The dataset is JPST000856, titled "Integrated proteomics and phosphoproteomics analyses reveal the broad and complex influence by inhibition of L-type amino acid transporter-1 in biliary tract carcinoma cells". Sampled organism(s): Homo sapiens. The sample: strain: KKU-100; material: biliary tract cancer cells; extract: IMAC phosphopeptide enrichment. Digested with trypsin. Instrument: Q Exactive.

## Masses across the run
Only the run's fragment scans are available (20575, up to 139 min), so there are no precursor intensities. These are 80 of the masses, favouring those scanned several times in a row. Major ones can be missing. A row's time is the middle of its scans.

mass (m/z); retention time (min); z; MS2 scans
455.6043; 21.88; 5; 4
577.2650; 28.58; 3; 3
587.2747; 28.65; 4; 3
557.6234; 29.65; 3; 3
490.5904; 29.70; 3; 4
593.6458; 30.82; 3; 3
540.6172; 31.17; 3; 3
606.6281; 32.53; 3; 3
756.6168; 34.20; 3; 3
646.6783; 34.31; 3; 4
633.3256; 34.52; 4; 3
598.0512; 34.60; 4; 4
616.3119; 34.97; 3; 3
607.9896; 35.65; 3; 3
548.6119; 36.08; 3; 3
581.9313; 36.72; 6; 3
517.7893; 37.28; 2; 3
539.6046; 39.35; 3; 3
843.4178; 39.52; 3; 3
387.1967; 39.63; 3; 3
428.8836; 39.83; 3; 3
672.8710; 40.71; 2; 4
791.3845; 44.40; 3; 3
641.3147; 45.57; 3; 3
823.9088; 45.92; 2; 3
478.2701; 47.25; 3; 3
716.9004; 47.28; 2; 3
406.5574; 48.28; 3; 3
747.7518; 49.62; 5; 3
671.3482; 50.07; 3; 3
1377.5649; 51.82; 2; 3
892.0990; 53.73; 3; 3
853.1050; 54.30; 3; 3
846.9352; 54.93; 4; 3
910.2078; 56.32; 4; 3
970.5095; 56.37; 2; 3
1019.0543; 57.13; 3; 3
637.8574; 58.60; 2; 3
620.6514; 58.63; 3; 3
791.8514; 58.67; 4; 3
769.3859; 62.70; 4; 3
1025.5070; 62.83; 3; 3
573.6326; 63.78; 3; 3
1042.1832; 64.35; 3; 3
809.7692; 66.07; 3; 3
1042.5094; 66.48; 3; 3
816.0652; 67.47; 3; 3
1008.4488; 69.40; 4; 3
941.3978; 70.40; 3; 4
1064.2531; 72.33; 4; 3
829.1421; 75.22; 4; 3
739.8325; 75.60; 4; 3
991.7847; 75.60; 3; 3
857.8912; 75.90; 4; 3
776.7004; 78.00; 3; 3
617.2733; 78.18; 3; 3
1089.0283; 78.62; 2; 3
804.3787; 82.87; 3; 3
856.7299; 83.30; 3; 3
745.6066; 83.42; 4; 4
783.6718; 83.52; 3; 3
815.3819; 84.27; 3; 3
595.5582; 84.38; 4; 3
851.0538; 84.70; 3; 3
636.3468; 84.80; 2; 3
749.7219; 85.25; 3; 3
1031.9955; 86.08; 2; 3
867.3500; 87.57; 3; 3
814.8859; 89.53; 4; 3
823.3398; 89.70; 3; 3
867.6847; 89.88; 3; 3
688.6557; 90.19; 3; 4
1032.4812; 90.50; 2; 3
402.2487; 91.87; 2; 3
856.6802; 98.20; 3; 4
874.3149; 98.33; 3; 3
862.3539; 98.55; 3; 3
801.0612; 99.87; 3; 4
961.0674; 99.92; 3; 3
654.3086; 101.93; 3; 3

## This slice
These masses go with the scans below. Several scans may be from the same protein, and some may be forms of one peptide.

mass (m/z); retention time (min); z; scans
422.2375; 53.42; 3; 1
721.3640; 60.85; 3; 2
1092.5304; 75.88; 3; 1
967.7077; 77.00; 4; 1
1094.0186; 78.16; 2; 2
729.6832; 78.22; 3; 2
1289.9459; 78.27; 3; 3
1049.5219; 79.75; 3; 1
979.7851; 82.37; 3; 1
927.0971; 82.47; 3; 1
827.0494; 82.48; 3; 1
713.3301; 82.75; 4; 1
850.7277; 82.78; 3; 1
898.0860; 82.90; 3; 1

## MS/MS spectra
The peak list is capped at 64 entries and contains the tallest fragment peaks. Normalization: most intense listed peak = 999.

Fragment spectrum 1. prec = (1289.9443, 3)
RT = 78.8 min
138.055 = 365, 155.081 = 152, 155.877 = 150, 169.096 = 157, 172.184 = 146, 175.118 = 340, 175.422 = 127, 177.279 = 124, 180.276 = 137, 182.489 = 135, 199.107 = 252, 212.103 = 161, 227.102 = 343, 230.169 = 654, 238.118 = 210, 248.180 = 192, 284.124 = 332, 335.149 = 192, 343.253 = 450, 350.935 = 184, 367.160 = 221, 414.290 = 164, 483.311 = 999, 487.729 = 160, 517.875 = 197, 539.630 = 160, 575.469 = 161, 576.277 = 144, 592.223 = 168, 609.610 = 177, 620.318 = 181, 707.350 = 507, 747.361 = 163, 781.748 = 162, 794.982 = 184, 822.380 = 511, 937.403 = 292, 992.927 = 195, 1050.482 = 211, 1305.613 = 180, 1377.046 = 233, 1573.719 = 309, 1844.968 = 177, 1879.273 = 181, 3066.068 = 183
Fragment assignments: y1 +R = 175.118, y2 +C[Carbamidomethyl] = 335.149, y5 +ATI = 620.318, y6 +S = 707.350, y8 +DD = 937.403, y9 +L = 1050.482, y10++ +T = 576.277, y12 +PG = 1305.613, y16 = 1573.719, b1 +[TMT6plex]-L = 343.253, b2 +A = 414.290, b3-H3PO4 = 483.311, b5-H2O = 747.361, internal PG = 155.081, internal AP = 169.096, internal PE-CO = 199.107, internal PGG = 212.103, internal PE = 227.102, internal PEG = 284.124, whole tag = 230.169
Hits:
1) [TMT6plex]-LAS[Phospho]PSGSTSSGLEVVAPEGTSAPGGGPGTLDDSATIC[Carbamidomethyl]R, probability 90%

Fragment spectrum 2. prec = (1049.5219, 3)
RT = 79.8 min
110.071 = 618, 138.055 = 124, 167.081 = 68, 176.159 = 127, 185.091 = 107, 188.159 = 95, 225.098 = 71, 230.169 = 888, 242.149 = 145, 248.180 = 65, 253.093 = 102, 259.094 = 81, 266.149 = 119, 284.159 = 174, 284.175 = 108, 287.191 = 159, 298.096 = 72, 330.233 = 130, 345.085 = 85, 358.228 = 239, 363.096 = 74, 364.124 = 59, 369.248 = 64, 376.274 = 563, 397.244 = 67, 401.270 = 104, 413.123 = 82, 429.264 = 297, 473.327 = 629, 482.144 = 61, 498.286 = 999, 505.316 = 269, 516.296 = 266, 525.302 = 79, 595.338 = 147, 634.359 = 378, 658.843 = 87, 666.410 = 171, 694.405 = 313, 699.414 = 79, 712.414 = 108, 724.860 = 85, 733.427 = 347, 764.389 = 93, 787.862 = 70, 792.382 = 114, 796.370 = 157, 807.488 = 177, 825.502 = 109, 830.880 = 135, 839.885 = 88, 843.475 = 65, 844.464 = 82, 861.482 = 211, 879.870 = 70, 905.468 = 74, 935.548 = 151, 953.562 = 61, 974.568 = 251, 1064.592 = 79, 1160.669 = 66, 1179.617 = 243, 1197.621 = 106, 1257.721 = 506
Fragment assignments: y1 +K[TMT6plex] = 376.274, y2 +E = 505.316, y3 +E = 634.359, y4 +V = 733.427, y5 +Q = 861.482, y6 +L = 974.568, y8 +SV = 1160.669, y9 +P = 1257.721, b1 +[TMT6plex]-G = 287.191, b2 +A = 358.228, b3 +A = 429.264, b6 +S[Phospho]PV = 792.382, b7 +L = 905.468, y5-H2O = 843.475, y5-NH3 = 844.464, b4-H3PO4 = 498.286, b5-H3PO4 = 595.338, b6-H3PO4 = 694.405, b7-H3PO4 = 807.488, b8-H3PO4 = 935.548, b9-H3PO4 = 1064.592, b10-H3PO4 = 1179.617, b11-H3PO4++ = 658.843, b13-H3PO4++ = 796.370, b14-H3PO4++ = 839.885, b14-H2O++ = 879.870, a2 = 330.233, a3 = 401.270, a6 = 764.389, internal PS-H2O = 167.081, internal PS = 185.091, internal DH-CO = 225.098, internal LQ = 242.149, internal DH = 253.093, internal PSV-H2O = 266.149, internal PSV = 284.159, internal HC[Carbamidomethyl] = 298.096, internal C[Carbamidomethyl]DS-H2O = 345.085, internal C[Carbamidomethyl]DS = 363.096, internal S[Phospho]PV = 364.124, internal LPSV = 397.244, internal DHC[Carbamidomethyl] = 413.123, internal PSVLQ = 525.302, immonium H = 110.071, whole tag = 230.169
Hits:
1) [TMT6plex]-GAAS[Phospho]PVLQEDHC[Carbamidomethyl]DSLPSVLQVEEK[TMT6plex], probability 99%

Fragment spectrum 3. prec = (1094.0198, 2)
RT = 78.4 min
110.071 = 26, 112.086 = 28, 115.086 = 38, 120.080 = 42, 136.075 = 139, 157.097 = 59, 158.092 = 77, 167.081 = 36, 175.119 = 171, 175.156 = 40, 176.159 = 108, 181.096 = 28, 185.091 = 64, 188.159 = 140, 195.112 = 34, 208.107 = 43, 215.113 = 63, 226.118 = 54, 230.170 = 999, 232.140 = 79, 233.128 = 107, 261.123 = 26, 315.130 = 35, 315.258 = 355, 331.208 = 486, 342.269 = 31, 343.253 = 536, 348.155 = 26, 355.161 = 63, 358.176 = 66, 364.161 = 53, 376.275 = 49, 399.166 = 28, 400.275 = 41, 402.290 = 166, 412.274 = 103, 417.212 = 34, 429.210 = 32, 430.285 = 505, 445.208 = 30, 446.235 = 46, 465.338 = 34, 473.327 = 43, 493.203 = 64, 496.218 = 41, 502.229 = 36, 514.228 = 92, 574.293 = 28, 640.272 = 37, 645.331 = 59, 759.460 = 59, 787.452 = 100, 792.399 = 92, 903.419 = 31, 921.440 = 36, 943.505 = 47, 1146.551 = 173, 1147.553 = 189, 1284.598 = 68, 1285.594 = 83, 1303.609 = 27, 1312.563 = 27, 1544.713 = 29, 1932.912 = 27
Fragment assignments: y1 +R = 175.119, y2 +G = 232.140, y3 +V = 331.208, y4 +D = 446.235, y5 +Q = 574.293, y6 +A = 645.331, y7 +F = 792.399, y8 +E = 921.440, y10 +PQ = 1146.551, b1 +[TMT6plex]-L = 343.253, b2 +S = 430.285, b5 +PPY = 787.452, y1-NH3 = 158.092, y2-NH3 = 215.113, y4-NH3 = 429.210, b2-H2O = 412.274, b7-H3PO4 = 943.505, a1 = 315.258, a2 = 402.290, a5 = 759.460, internal VG = 157.097, internal SP-H2O = 167.081, internal SP = 185.091, internal PP = 195.112, internal PQ = 226.118, internal PY-CO = 233.128, internal PY = 261.123, internal AQD = 315.130, internal PYS = 348.155, internal PQE = 355.161, internal PPY = 358.176, internal SPPY = 445.208, internal PQEF = 502.229, immonium R-NH3 = 112.086, immonium F = 120.080, immonium Y = 136.075, whole tag = 230.170, y10 isotope = 1147.553
Hits:
1) [TMT6plex]-LSPPYSS[Phospho]PQEFAQDVGR, probability 80%
2) [TMT6plex]-LSPPYS[Phospho]SPQEFAQDVGR, probability 15%

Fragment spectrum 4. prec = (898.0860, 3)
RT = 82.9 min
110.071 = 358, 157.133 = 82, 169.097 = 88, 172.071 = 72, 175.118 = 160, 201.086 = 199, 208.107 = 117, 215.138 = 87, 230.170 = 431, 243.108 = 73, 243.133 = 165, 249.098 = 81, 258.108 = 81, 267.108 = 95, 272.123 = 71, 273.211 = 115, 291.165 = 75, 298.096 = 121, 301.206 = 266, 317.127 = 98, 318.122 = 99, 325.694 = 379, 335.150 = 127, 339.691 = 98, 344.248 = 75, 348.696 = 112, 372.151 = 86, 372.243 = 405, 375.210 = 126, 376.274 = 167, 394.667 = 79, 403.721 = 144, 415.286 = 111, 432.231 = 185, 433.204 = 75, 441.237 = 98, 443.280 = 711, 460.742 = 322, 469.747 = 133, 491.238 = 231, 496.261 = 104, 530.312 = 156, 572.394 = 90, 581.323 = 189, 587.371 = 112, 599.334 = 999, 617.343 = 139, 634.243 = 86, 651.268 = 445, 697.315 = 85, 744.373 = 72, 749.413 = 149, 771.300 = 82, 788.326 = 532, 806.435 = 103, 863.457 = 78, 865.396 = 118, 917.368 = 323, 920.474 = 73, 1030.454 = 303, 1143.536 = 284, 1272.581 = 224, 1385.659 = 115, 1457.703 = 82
Fragment assignments: y1 +R = 175.118, y2 +C[Carbamidomethyl] = 335.150, y4 +GV = 491.238, y5 +C[Carbamidomethyl] = 651.268, y6 +H = 788.326, y6++ = 394.667, y7 +E = 917.368, y8 +L = 1030.454, y9 +L = 1143.536, y10 +E = 1272.581, y11 +L = 1385.659, b1 +[TMT6plex]-A = 301.206, b2 +A = 372.243, b3 +A = 443.280, b4 +S = 530.312, b5 +S[Phospho] = 697.315, b7 +PA = 865.396, y2-NH3 = 318.122, y5-NH3 = 634.243, y6-NH3 = 771.300, b5-H3PO4 = 599.334, a1 = 273.211, a2 = 344.248, a3 = 415.286, internal PA = 169.097, internal GGG = 172.071, internal AE = 201.086, internal LE-CO = 215.138, internal AGGG = 243.108, internal LE = 243.133, internal EH-H2O = 249.098, internal GAE = 258.108, internal EH = 267.108, internal AEA = 272.123, internal HC[Carbamidomethyl] = 298.096, internal C[Carbamidomethyl]GV = 317.127, immonium H = 110.071, whole tag = 230.170
Hits:
1) [TMT6plex]-AAASS[Phospho]PAGGGAEALELLEHC[Carbamidomethyl]GVC[Carbamidomethyl]R, probability 99%

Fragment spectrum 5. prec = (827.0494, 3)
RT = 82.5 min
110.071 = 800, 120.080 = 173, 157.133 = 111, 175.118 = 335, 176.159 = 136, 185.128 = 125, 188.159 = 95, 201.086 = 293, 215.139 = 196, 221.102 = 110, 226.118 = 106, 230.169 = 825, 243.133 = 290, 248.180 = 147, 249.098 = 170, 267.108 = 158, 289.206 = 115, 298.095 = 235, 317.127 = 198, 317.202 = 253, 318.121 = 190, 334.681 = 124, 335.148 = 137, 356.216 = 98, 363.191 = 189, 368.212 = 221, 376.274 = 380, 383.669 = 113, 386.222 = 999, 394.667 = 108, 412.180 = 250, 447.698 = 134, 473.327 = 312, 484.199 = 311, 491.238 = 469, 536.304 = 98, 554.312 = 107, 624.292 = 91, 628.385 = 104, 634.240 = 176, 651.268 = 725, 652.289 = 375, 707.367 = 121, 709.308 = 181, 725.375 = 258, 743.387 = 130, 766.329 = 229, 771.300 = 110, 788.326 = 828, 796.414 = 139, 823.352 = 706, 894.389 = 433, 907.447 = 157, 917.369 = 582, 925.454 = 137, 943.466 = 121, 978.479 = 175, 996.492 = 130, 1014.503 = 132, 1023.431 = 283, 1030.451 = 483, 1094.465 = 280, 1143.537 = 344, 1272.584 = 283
Against scan 4, this peptide measures about 213.11 Da lighter. Shared peaks include scan 4's y4, y5, y6, y6++, y7, y8, y9 and y10. Shifted by that mass: that scan's b4 to 317.202 (b1 here), b5 to 484.199 (b2 here), b7 to 652.289 (b4 here).
Fragment assignments: y1 +R = 175.118, y2 +C[Carbamidomethyl] = 335.148, y4 +GV = 491.238, y5 +C[Carbamidomethyl] = 651.268, y6 +H = 788.326, y6++ = 394.667, y7 +E = 917.369, y8 +L = 1030.451, y9 +L = 1143.537, y10 +E = 1272.584, b1 +[TMT6plex]-S = 317.202, b2 +S[Phospho] = 484.199, b4 +PA = 652.289, b5 +G = 709.308, b6 +G = 766.329, b7 +G = 823.352, b8 +A = 894.389, b9 +E = 1023.431, b10 +A = 1094.465, y2-NH3 = 318.121, y5-NH3 = 634.240, y6-NH3 = 771.300, b2-H3PO4 = 386.222, b4-H3PO4 = 554.312, b7-H3PO4 = 725.375, b8-H3PO4 = 796.414, b9-H3PO4 = 925.454, b10-H3PO4 = 996.492, a1 = 289.206, a4 = 624.292, internal AL-CO = 157.133, internal AL = 185.128, internal AE = 201.086, internal LE-CO = 215.139, internal PAG = 226.118, internal LE = 243.133, internal EH-H2O = 249.098, internal EH = 267.108, internal HC[Carbamidomethyl] = 298.095, internal C[Carbamidomethyl]GV = 317.127, internal LEL = 356.216, immonium H = 110.071, whole tag = 230.169
Hits:
1) [TMT6plex]-SS[Phospho]PAGGGAEALELLEHC[Carbamidomethyl]GVC[Carbamidomethyl]R, probability 98%

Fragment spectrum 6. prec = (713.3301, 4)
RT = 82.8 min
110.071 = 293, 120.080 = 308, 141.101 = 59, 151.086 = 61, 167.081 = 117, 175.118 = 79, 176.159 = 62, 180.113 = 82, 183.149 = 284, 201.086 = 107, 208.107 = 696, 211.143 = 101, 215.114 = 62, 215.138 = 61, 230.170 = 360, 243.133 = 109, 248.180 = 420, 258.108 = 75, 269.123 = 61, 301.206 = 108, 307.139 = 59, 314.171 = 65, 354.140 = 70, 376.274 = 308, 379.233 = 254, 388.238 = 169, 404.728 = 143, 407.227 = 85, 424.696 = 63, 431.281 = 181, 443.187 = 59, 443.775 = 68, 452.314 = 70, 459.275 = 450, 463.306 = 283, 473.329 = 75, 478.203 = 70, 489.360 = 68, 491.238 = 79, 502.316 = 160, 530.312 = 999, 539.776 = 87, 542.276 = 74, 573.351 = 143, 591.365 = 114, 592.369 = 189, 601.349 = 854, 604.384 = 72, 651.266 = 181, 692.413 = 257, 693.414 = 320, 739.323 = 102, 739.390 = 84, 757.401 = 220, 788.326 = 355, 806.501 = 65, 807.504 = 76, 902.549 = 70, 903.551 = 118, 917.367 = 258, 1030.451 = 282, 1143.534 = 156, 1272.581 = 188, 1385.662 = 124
Against scan 4, the neutral mass is about 158.06 Da heavier. The peaks in common include that scan's y4, y5, y6, y7, y8, y9, y10 and y11. Moved by the same mass: that scan's b3 to 601.349 (b5 here).
Fragment assignments: y1 +R = 175.118, y4 +GVC[Carbamidomethyl] = 491.238, y5 +C[Carbamidomethyl] = 651.266, y6 +H = 788.326, y7 +E = 917.367, y8 +L = 1030.451, y9 +L = 1143.534, y10 +E = 1272.581, y11 +L = 1385.662, b1 +[TMT6plex]-A = 301.206, b2 +S = 388.238, b3 +A = 459.275, b4 +A = 530.312, b5 +A = 601.349, b7-H3PO4 = 757.401, a3 = 431.281, a4 = 502.316, a5 = 573.351, internal AE = 201.086, internal LE-CO = 215.138, internal LE = 243.133, internal GAE = 258.108, internal EAL = 314.171, immonium H = 110.071, whole tag = 230.170
Hits:
1) [TMT6plex]-ASAAASS[Phospho]PAGGGAEALELLEHC[Carbamidomethyl]GVC[Carbamidomethyl]R, probability 85%
2) [TMT6plex]-ASAAAS[Phospho]SPAGGGAEALELLEHC[Carbamidomethyl]GVC[Carbamidomethyl]R, probability 10%

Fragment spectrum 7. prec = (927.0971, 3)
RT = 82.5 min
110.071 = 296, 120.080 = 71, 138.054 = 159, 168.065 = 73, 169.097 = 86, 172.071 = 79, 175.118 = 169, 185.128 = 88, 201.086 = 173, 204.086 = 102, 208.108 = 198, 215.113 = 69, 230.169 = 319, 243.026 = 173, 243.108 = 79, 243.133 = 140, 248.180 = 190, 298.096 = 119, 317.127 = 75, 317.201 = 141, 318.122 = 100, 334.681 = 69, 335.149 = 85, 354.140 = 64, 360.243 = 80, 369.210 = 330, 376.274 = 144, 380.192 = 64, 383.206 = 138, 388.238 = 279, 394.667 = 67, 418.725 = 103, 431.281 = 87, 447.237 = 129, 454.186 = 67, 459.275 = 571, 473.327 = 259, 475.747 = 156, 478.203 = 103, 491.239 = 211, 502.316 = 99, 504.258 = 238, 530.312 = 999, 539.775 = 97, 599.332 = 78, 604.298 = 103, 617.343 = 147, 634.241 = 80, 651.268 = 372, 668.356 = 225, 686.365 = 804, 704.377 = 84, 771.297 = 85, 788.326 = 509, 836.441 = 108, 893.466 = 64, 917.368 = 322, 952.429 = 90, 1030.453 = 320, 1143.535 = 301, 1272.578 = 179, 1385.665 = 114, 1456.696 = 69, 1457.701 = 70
Against scan 6, the neutral mass is about 71.02 Da lighter. The peaks in common include scan 6's y4, y5, y6, y7, y8, y9, y10 and y11.
Fragment assignments: y1 +R = 175.118, y2 +C[Carbamidomethyl] = 335.149, y4 +GV = 491.239, y5 +C[Carbamidomethyl] = 651.268, y6 +H = 788.326, y6++ = 394.667, y7 +E = 917.368, y8 +L = 1030.453, y9 +L = 1143.535, y10 +E = 1272.578, y11 +L = 1385.665, y12 +A = 1456.696, b1 +[TMT6plex]-S = 317.201, b2 +A = 388.238, b3 +A = 459.275, b4 +A = 530.312, b5 +S = 617.343, b8 +S[Phospho]PA = 952.429, y2-NH3 = 318.122, y5-NH3 = 634.241, y6-NH3 = 771.297, b5-H2O = 599.332, b6-H3PO4 = 686.365, a2 = 360.243, a3 = 431.281, a4 = 502.316, internal PA = 169.097, internal GGG = 172.071, internal AL = 185.128, internal AE = 201.086, internal AGGG = 243.108, internal LE = 243.133, internal HC[Carbamidomethyl] = 298.096, internal C[Carbamidomethyl]GV = 317.127, internal LEH = 380.192, internal HC[Carbamidomethyl]GV = 454.186, immonium H = 110.071, whole tag = 230.169, y12 isotope = 1457.701
Hits:
1) [TMT6plex]-SAAASS[Phospho]PAGGGAEALELLEHC[Carbamidomethyl]GVC[Carbamidomethyl]R, probability 98%

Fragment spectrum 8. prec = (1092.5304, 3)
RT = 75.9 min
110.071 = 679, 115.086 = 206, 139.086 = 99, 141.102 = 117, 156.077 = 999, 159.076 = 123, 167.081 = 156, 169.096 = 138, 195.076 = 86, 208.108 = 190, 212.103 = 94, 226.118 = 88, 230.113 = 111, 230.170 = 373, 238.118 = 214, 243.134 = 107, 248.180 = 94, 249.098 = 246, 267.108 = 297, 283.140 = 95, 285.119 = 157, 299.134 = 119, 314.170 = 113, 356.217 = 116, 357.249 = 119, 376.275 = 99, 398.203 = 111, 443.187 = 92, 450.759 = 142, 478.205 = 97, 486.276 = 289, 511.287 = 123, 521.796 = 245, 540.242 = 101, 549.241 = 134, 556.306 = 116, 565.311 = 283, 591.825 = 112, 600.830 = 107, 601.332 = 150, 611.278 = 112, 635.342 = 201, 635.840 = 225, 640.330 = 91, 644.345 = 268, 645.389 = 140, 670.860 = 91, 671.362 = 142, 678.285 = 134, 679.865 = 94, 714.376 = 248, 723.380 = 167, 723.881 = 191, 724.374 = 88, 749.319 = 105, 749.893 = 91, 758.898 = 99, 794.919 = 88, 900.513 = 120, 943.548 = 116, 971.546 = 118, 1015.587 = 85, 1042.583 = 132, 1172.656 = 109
Fragment assignments: y1 +H = 156.077, y2 +E = 285.119, y3 +L = 398.203, y4 +L = 511.287, y5 +E = 640.330, b4 = 645.389, b7 +PSA = 900.513, b7++ = 450.759, b8 +A = 971.546, b8++ = 486.276, b9 +A = 1042.583, b9++ = 521.796, b10++ +S = 565.311, b11++ +A = 600.830, b12++ +S = 644.345, b13++ +A = 679.865, b14++ +S = 723.380, b15++ +A = 758.898, y2-H2O = 267.108, b10-H2O++ = 556.306, b11-H2O++ = 591.825, b12-H2O++ = 635.342, b13-H2O++ = 670.860, b14-H2O++ = 714.376, b15-H2O++ = 749.893, a8 = 943.548, internal AP-CO = 141.102, internal SA = 159.076, internal AP = 169.096, internal SAA-H2O = 212.103, internal PAG = 226.118, internal SAA = 230.113, internal LE = 243.134, internal PAGG = 283.140, internal EAL = 314.170, internal LEL = 356.217, immonium H = 110.071, whole tag = 230.170, b11++ isotope = 601.332, b12-H2O++ isotope = 635.840, b13-H2O++ isotope = 671.362, b14++ isotope = 723.881
Hits:
1) [TMT6plex]-RSTAPSAAASASASAAASS[Phospho]PAGGGAEALELLEH, probability 50%
2) [TMT6plex]-RSTAPSAAASASASAAAS[Phospho]SPAGGGAEALELLEH, probability 15%
3) [TMT6plex]-RSTAPSAAASASAS[Phospho]AAASSPAGGGAEALELLEH, probability 10%
4) [TMT6plex]-RSTAPSAAASAS[Phospho]ASAAASSPAGGGAEALELLEH, probability 5%
5) something else, probability 20%

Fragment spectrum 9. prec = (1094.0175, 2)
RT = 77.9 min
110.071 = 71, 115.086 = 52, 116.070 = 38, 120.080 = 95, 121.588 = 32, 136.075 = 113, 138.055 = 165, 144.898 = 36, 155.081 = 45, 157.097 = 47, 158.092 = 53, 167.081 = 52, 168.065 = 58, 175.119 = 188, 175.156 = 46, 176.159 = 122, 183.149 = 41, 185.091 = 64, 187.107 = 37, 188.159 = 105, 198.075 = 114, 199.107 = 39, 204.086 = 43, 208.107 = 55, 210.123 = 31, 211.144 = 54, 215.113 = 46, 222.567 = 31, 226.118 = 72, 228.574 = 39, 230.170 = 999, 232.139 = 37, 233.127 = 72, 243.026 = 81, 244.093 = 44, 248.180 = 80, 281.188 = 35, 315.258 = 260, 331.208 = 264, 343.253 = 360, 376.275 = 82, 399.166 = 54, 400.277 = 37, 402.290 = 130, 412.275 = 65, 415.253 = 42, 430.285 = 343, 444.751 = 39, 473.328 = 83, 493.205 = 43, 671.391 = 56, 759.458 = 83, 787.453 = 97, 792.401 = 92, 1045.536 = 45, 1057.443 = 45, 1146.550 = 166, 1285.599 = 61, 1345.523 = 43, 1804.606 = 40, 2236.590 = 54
Fragment assignments: y1 +R = 175.119, y2 +G = 232.139, y3 +V = 331.208, y7 = 792.401, y10 +PQE = 1146.550, b1 +[TMT6plex]-L = 343.253, b2 +S = 430.285, b5 +PPY = 787.453, y1-NH3 = 158.092, y2-NH3 = 215.113, b2-H2O = 412.275, a1 = 315.258, a2 = 402.290, a5 = 759.458, immonium F = 120.080, immonium Y = 136.075, whole tag = 230.170
Hits:
1) [TMT6plex]-LSPPYSS[Phospho]PQEFAQDVGR, probability 80%
2) [TMT6plex]-LSPPYS[Phospho]SPQEFAQDVGR, probability 15%

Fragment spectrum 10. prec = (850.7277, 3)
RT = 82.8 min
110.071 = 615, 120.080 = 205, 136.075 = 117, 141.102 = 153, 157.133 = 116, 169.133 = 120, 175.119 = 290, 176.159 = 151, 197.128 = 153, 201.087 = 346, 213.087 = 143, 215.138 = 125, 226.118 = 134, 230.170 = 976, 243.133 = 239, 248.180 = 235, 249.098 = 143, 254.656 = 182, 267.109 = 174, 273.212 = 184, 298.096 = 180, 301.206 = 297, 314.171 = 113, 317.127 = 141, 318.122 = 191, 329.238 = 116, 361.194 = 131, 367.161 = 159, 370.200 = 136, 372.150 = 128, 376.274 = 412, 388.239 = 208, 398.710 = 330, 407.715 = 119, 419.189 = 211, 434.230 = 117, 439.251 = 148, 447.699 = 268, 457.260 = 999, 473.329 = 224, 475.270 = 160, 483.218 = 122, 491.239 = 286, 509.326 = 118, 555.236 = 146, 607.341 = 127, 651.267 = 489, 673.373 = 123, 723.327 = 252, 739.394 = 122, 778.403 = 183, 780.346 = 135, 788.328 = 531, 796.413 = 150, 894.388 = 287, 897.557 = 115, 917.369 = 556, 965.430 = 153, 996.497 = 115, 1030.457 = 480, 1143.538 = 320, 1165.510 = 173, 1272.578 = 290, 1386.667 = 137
Against scan 5, the neutral mass is about 71.03 Da heavier. Recurring here: that scan's y1, y4, y5, y6, y7, y8, y9 and y10. Moved by the same mass: scan 5's b1 to 388.239 (b2 here), b2 to 555.236 (b3 here), b4 to 723.327 (b5 here), b5 to 780.346 (b6 here), b7 to 894.388 (b8 here).
Fragment assignments: y1 +R = 175.119, y4 +GVC[Carbamidomethyl] = 491.239, y5 +C[Carbamidomethyl] = 651.267, y6 +H = 788.328, y7 +E = 917.369, y8 +L = 1030.457, y9 +L = 1143.538, y10 +E = 1272.578, b1 +[TMT6plex]-A = 301.206, b2 +S = 388.239, b3 +S[Phospho] = 555.236, b5 +PA = 723.327, b6 +G = 780.346, b8 +GG = 894.388, b9 +A = 965.430, b11 +EA = 1165.510, y2-NH3 = 318.122, b3-H3PO4 = 457.260, b7-H3PO4 = 739.394, b8-H3PO4 = 796.413, b10-H3PO4 = 996.497, a1 = 273.212, internal AE = 201.087, internal LE-CO = 215.138, internal PAG = 226.118, internal LE = 243.133, internal EH-H2O = 249.098, internal EH = 267.109, internal HC[Carbamidomethyl] = 298.096, internal EAL = 314.171, internal C[Carbamidomethyl]GV = 317.127, immonium H = 110.071, whole tag = 230.170
Hits:
1) [TMT6plex]-ASS[Phospho]PAGGGAEALELLEHC[Carbamidomethyl]GVC[Carbamidomethyl]R, probability 98%

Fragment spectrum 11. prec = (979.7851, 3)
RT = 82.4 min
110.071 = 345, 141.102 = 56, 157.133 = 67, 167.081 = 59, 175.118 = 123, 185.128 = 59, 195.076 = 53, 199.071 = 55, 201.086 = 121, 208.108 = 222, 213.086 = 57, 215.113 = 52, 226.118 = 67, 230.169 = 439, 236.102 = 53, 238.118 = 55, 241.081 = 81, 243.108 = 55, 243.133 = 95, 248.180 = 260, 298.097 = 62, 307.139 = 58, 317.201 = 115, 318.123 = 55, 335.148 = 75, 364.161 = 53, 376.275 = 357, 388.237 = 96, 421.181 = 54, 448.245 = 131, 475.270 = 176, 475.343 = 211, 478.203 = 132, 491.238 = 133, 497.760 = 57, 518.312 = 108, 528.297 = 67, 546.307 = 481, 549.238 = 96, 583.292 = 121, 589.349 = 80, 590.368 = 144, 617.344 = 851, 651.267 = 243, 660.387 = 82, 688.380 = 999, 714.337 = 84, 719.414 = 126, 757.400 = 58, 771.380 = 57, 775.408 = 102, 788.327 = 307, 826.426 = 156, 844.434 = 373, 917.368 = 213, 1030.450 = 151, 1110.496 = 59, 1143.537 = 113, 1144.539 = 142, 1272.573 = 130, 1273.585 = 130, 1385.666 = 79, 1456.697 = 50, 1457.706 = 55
Relative to scan 6, the neutral mass is about 87.04 Da heavier. The peaks in common include that scan's y4, y5, y6, y7, y8, y9, y10 and y11. Shifted by that mass: that scan's b2 to 475.270 (b3 here), b3 to 546.307 (b4 here), b4 to 617.344 (b5 here), b5 to 688.380 (b6 here).
Fragment assignments: y1 +R = 175.118, y2 +C[Carbamidomethyl] = 335.148, y4 +GV = 491.238, y5 +C[Carbamidomethyl] = 651.267, y6 +H = 788.327, y7 +E = 917.368, y8 +L = 1030.450, y9 +L = 1143.537, y10 +E = 1272.573, y11 +L = 1385.666, y12 +A = 1456.697, b1 +[TMT6plex]-S = 317.201, b2 +A = 388.237, b3 +S = 475.270, b4 +A = 546.307, b5 +A = 617.344, b6 +A = 688.380, b7 +S = 775.408, b10 +S[Phospho]PA = 1110.496, y2-NH3 = 318.123, b4-H2O = 528.297, b7-H2O = 757.400, b8-H3PO4 = 844.434, a4 = 518.312, a5 = 589.349, a6 = 660.387, internal AL-CO = 157.133, internal AL = 185.128, internal AE = 201.086, internal PAG = 226.118, internal AGGG = 243.108, internal LE = 243.133, internal HC[Carbamidomethyl] = 298.097, immonium H = 110.071, whole tag = 230.169, y9 isotope = 1144.539, y10 isotope = 1273.585, y12 isotope = 1457.706
Hits:
1) [TMT6plex]-SASAAASS[Phospho]PAGGGAEALELLEHC[Carbamidomethyl]GVC[Carbamidomethyl]R, probability 98%

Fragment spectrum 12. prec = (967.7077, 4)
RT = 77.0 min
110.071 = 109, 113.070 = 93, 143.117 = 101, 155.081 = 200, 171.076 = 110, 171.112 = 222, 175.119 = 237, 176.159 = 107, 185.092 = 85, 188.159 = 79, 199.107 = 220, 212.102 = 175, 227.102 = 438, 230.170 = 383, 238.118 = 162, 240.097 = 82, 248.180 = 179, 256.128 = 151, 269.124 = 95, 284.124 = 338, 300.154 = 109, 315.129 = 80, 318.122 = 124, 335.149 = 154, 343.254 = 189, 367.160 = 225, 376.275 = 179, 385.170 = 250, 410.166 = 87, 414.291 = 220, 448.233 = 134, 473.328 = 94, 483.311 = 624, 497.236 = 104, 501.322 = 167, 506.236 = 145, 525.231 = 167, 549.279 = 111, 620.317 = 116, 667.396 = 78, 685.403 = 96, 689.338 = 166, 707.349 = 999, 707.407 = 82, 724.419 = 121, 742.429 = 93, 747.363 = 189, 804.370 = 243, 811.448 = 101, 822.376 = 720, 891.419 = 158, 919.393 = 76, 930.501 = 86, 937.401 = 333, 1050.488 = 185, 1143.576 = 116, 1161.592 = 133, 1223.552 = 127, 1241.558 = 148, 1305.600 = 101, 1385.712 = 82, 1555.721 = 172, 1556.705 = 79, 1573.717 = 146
The same neutral mass as scan 1, at another charge, but 2 min earlier. A modification may sit on another residue here, which would move the fragments between the two sites. Shared peaks include that scan's y1, y2, y5, y6, y8, y9, y12 and y16.
Fragment assignments: y1 +R = 175.119, y2 +C[Carbamidomethyl] = 335.149, y3 +I = 448.233, y4 +T = 549.279, y5 +A = 620.317, y6 +S = 707.349, y7 +D = 822.376, y8 +D = 937.401, y9 +L = 1050.488, y12 +PGT = 1305.600, y16 = 1573.717, b1 +[TMT6plex]-L = 343.254, b2 +A = 414.291, b3 +S = 501.322, b5 +PS = 685.403, b6 +G = 742.429, b8 +ST = 930.501, b11 +S[Phospho]SG = 1241.558, y2-NH3 = 318.122, y6-H2O = 689.338, y7-H2O = 804.370, y8-H2O = 919.393, y16-H2O = 1555.721, y16-NH3 = 1556.705, b3-H2O = 483.311, b5-H2O = 667.396, b6-H2O = 724.419, b7-H2O = 811.448, b11-H3PO4 = 1143.576, b11-H2O = 1223.552, b13-H3PO4 = 1385.712, a3 = 473.328, internal GL-CO = 143.117, internal PG = 155.081, internal GL = 171.112, internal SP = 185.092, internal PE-CO = 199.107, internal PGG = 212.102, internal PE = 227.102, internal ASP-H2O = 238.118, internal ASP = 256.128, internal PGGG = 269.124, internal PEG = 284.124, internal GLE = 300.154, internal PEGT = 385.170, whole tag = 230.170
Hits:
1) [TMT6plex]-LASPSGSTS[Phospho]SGLEVVAPEGTSAPGGGPGTLDDSATIC[Carbamidomethyl]R, probability 65%
2) [TMT6plex]-LASPSGS[Phospho]TSSGLEVVAPEGTSAPGGGPGTLDDSATIC[Carbamidomethyl]R, probability 15%
3) [TMT6plex]-LASPSGSTSS[Phospho]GLEVVAPEGTSAPGGGPGTLDDSATIC[Carbamidomethyl]R, probability 10%
4) [TMT6plex]-LASPSGST[Phospho]SSGLEVVAPEGTSAPGGGPGTLDDSATIC[Carbamidomethyl]R, probability 5%

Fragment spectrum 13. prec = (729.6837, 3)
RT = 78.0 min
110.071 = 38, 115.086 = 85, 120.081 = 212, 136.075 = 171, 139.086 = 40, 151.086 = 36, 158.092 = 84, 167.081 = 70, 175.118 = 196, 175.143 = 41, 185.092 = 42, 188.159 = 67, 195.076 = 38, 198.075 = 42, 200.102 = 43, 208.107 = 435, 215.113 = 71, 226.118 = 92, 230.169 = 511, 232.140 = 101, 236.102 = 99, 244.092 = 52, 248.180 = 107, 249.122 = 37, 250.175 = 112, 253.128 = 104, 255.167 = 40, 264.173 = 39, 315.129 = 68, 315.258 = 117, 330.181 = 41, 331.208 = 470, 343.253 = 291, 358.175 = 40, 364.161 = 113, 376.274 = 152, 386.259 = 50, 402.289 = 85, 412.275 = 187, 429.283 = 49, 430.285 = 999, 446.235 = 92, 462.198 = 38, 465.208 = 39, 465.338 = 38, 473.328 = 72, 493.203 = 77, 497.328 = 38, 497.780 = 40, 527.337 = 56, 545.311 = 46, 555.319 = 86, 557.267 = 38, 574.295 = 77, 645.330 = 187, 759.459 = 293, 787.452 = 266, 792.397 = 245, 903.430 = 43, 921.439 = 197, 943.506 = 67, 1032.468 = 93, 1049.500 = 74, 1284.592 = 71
Fragment assignments: y1 +R = 175.118, y2 +G = 232.140, y3 +V = 331.208, y4 +D = 446.235, y5 +Q = 574.295, y6 +A = 645.330, y7 +F = 792.397, y8 +E = 921.439, y9 +Q = 1049.500, b1 +[TMT6plex]-L = 343.253, b2 +S = 430.285, b3 +P = 527.337, b5 +PY = 787.452, y1-NH3 = 158.092, y2-NH3 = 215.113, y5-NH3 = 557.267, y8-H2O = 903.430, y9-NH3 = 1032.468, b2-H2O = 412.275, b7-H3PO4 = 943.506, a1 = 315.258, a2 = 402.289, a5 = 759.459, internal SP-H2O = 167.081, internal SP = 185.092, internal AQ = 200.102, internal PQ = 226.118, internal QD = 244.092, internal AQD = 315.129, internal PPY = 358.175, internal FAQD = 462.198, immonium F = 120.081, immonium Y = 136.075, whole tag = 230.169
Hits:
1) [TMT6plex]-LSPPYSS[Phospho]PQEFAQDVGR, probability 80%
2) [TMT6plex]-LSPPYS[Phospho]SPQEFAQDVGR, probability 20%

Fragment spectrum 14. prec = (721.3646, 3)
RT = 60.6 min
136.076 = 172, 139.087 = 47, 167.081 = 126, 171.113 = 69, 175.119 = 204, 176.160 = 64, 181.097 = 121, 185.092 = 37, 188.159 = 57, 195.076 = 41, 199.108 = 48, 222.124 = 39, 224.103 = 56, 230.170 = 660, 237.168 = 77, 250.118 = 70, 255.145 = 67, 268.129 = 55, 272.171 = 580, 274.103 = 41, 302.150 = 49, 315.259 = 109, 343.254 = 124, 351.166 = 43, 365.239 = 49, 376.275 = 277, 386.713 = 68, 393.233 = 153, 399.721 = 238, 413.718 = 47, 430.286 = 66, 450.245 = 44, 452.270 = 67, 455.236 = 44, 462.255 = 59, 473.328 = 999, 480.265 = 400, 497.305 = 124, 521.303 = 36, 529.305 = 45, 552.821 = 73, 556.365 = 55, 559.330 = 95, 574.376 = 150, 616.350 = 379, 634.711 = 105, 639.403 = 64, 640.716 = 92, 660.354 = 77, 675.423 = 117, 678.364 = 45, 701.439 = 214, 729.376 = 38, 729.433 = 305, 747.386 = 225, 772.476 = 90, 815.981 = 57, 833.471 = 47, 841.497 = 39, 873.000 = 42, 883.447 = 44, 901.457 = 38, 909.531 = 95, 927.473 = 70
Fragment assignments: y1 +R = 175.119, y2 +P = 272.171, b1 +[TMT6plex]-I = 343.254, b2 +S = 430.286, b3 +E = 559.330, b4 +G = 616.350, b5 +L = 729.433, y2-NH3 = 255.145, y7-H3PO4++ = 529.305, b7-H3PO4 = 909.531, a1 = 315.259, a5 = 701.439, internal SEG = 274.103, internal PTK[TMT6plex] = 556.365, whole tag = 230.170
Hits:
1) [TMT6plex]-ISEGLPT[Phospho]PTK[TMT6plex]M[Oxidation]T[Phospho]PR, probability 85%
2) [TMT6plex]-ISEGLPT[Phospho]PT[Phospho]K[TMT6plex]M[Oxidation]TPR, probability 10%

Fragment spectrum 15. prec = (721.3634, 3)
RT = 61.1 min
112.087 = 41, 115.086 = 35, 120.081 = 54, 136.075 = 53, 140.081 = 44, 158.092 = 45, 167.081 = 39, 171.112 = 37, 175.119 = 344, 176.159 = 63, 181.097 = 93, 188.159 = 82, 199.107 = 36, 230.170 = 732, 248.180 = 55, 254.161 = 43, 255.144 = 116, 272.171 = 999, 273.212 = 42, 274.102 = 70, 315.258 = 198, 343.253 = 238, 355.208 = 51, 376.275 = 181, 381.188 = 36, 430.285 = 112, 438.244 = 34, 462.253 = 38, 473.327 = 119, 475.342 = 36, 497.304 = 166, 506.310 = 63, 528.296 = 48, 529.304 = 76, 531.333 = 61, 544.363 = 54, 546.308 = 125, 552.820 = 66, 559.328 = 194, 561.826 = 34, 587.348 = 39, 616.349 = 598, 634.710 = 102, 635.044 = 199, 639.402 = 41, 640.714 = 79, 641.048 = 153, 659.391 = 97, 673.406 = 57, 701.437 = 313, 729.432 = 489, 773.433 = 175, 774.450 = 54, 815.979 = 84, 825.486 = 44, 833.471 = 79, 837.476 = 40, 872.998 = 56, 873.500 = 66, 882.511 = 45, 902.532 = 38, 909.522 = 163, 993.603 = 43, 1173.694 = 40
Same precursor as scan 14. Shared peaks include scan 14's b1, b2, b3, b4, b5, y1 and y2.
Fragment assignments: y1 +R = 175.119, y2 +P = 272.171, b1 +[TMT6plex]-I = 343.253, b2 +S = 430.285, b3 +E = 559.328, b4 +G = 616.349, b5 +L = 729.432, y1-NH3 = 158.092, y2-H2O = 254.161, y2-NH3 = 255.144, y3-H3PO4 = 355.208, y7-H3PO4++ = 529.304, b7-H3PO4 = 909.522, a1 = 315.258, a3 = 531.333, a5 = 701.437, internal GL = 171.112, internal PT-H2O = 181.097, internal PT = 199.107, internal SEG = 274.102, immonium R-NH3 = 112.087, whole tag = 230.170
Hits:
1) [TMT6plex]-ISEGLPT[Phospho]PTK[TMT6plex]M[Oxidation]T[Phospho]PR, probability 95%

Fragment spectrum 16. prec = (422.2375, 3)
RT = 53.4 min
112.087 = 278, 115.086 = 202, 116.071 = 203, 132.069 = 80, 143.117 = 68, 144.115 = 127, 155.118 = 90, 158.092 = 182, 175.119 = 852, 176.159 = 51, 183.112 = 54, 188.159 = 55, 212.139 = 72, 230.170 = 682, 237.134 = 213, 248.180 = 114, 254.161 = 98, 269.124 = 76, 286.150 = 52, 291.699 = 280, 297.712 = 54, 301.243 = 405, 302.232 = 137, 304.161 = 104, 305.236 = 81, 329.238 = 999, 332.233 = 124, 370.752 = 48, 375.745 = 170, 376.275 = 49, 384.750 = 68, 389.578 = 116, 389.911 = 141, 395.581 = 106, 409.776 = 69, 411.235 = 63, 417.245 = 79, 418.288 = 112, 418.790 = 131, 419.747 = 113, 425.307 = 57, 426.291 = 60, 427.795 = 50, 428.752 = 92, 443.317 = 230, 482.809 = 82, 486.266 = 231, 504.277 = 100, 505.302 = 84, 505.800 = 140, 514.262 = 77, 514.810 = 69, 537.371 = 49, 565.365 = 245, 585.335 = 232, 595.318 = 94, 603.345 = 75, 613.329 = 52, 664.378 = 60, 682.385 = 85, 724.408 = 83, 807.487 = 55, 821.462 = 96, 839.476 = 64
Fragment assignments: y1 +R = 175.119, y2 +E = 304.161, y3 +L = 417.245, b1 +[TMT6plex]-V = 329.238, b2 +P = 426.291, b3++ +R = 291.699, y1-NH3 = 158.092, y2-H2O = 286.150, y4-H3PO4 = 486.266, y5-H3PO4 = 585.335, y7-H3PO4++ = 419.747, b3-NH3 = 565.365, b5-H3PO4++ = 375.745, a1 = 301.243, p-H3PO4+++ = 389.578, internal PR = 254.161, immonium R-NH3 = 112.087, whole tag = 230.170, p-H3PO4+++ isotope = 389.911
Hits:
1) [TMT6plex]-VPRVS[Phospho]LER, probability 99%

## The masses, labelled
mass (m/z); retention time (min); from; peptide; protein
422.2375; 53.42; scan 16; [TMT6plex]-VPRVS[Phospho]LER; TRIM28 (or a close relative)
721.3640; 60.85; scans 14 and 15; [TMT6plex]-ISEGLPT[Phospho]PTK[TMT6plex]M[Oxidation]T[Phospho]PR; RB1
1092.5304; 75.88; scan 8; [TMT6plex]-RSTAPSAAASASASAAASS[Phospho]PAGGGAEALELLEH (site uncertain); TRIM28
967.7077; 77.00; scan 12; [TMT6plex]-LASPSGSTS[Phospho]SGLEVVAPEGTSAPGGGPGTLDDSATIC[Carbamidomethyl]R (site uncertain); TRIM28
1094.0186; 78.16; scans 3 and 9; [TMT6plex]-LSPPYSS[Phospho]PQEFAQDVGR (site uncertain); TRIM28
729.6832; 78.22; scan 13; [TMT6plex]-LSPPYSS[Phospho]PQEFAQDVGR (site uncertain); TRIM28
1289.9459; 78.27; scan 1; [TMT6plex]-LAS[Phospho]PSGSTSSGLEVVAPEGTSAPGGGPGTLDDSATIC[Carbamidomethyl]R; TRIM28
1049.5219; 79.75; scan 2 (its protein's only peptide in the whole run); [TMT6plex]-GAAS[Phospho]PVLQEDHC[Carbamidomethyl]DSLPSVLQVEEK[TMT6plex]; JMY (rests on one peptide)
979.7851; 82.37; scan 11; [TMT6plex]-SASAAASS[Phospho]PAGGGAEALELLEHC[Carbamidomethyl]GVC[Carbamidomethyl]R; TRIM28
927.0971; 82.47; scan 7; [TMT6plex]-SAAASS[Phospho]PAGGGAEALELLEHC[Carbamidomethyl]GVC[Carbamidomethyl]R; TRIM28
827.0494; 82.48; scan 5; [TMT6plex]-SS[Phospho]PAGGGAEALELLEHC[Carbamidomethyl]GVC[Carbamidomethyl]R; TRIM28
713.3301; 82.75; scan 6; [TMT6plex]-ASAAASS[Phospho]PAGGGAEALELLEHC[Carbamidomethyl]GVC[Carbamidomethyl]R (site uncertain); TRIM28
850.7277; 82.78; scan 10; [TMT6plex]-ASS[Phospho]PAGGGAEALELLEHC[Carbamidomethyl]GVC[Carbamidomethyl]R; TRIM28
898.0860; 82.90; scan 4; [TMT6plex]-AAASS[Phospho]PAGGGAEALELLEHC[Carbamidomethyl]GVC[Carbamidomethyl]R; TRIM28

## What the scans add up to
- Scans 1, 3, 4, 5, 6, 7, 8, 9, 10, 11, 12, 13 and 16: 10 peptides of Transcription intermediary factor 1-beta (TRIM28, Q13263). These scans cover residues 32-69, 485-492, 592-629 and 751-767 of its 835 residues. 1 of the peptides could also come from a close relative.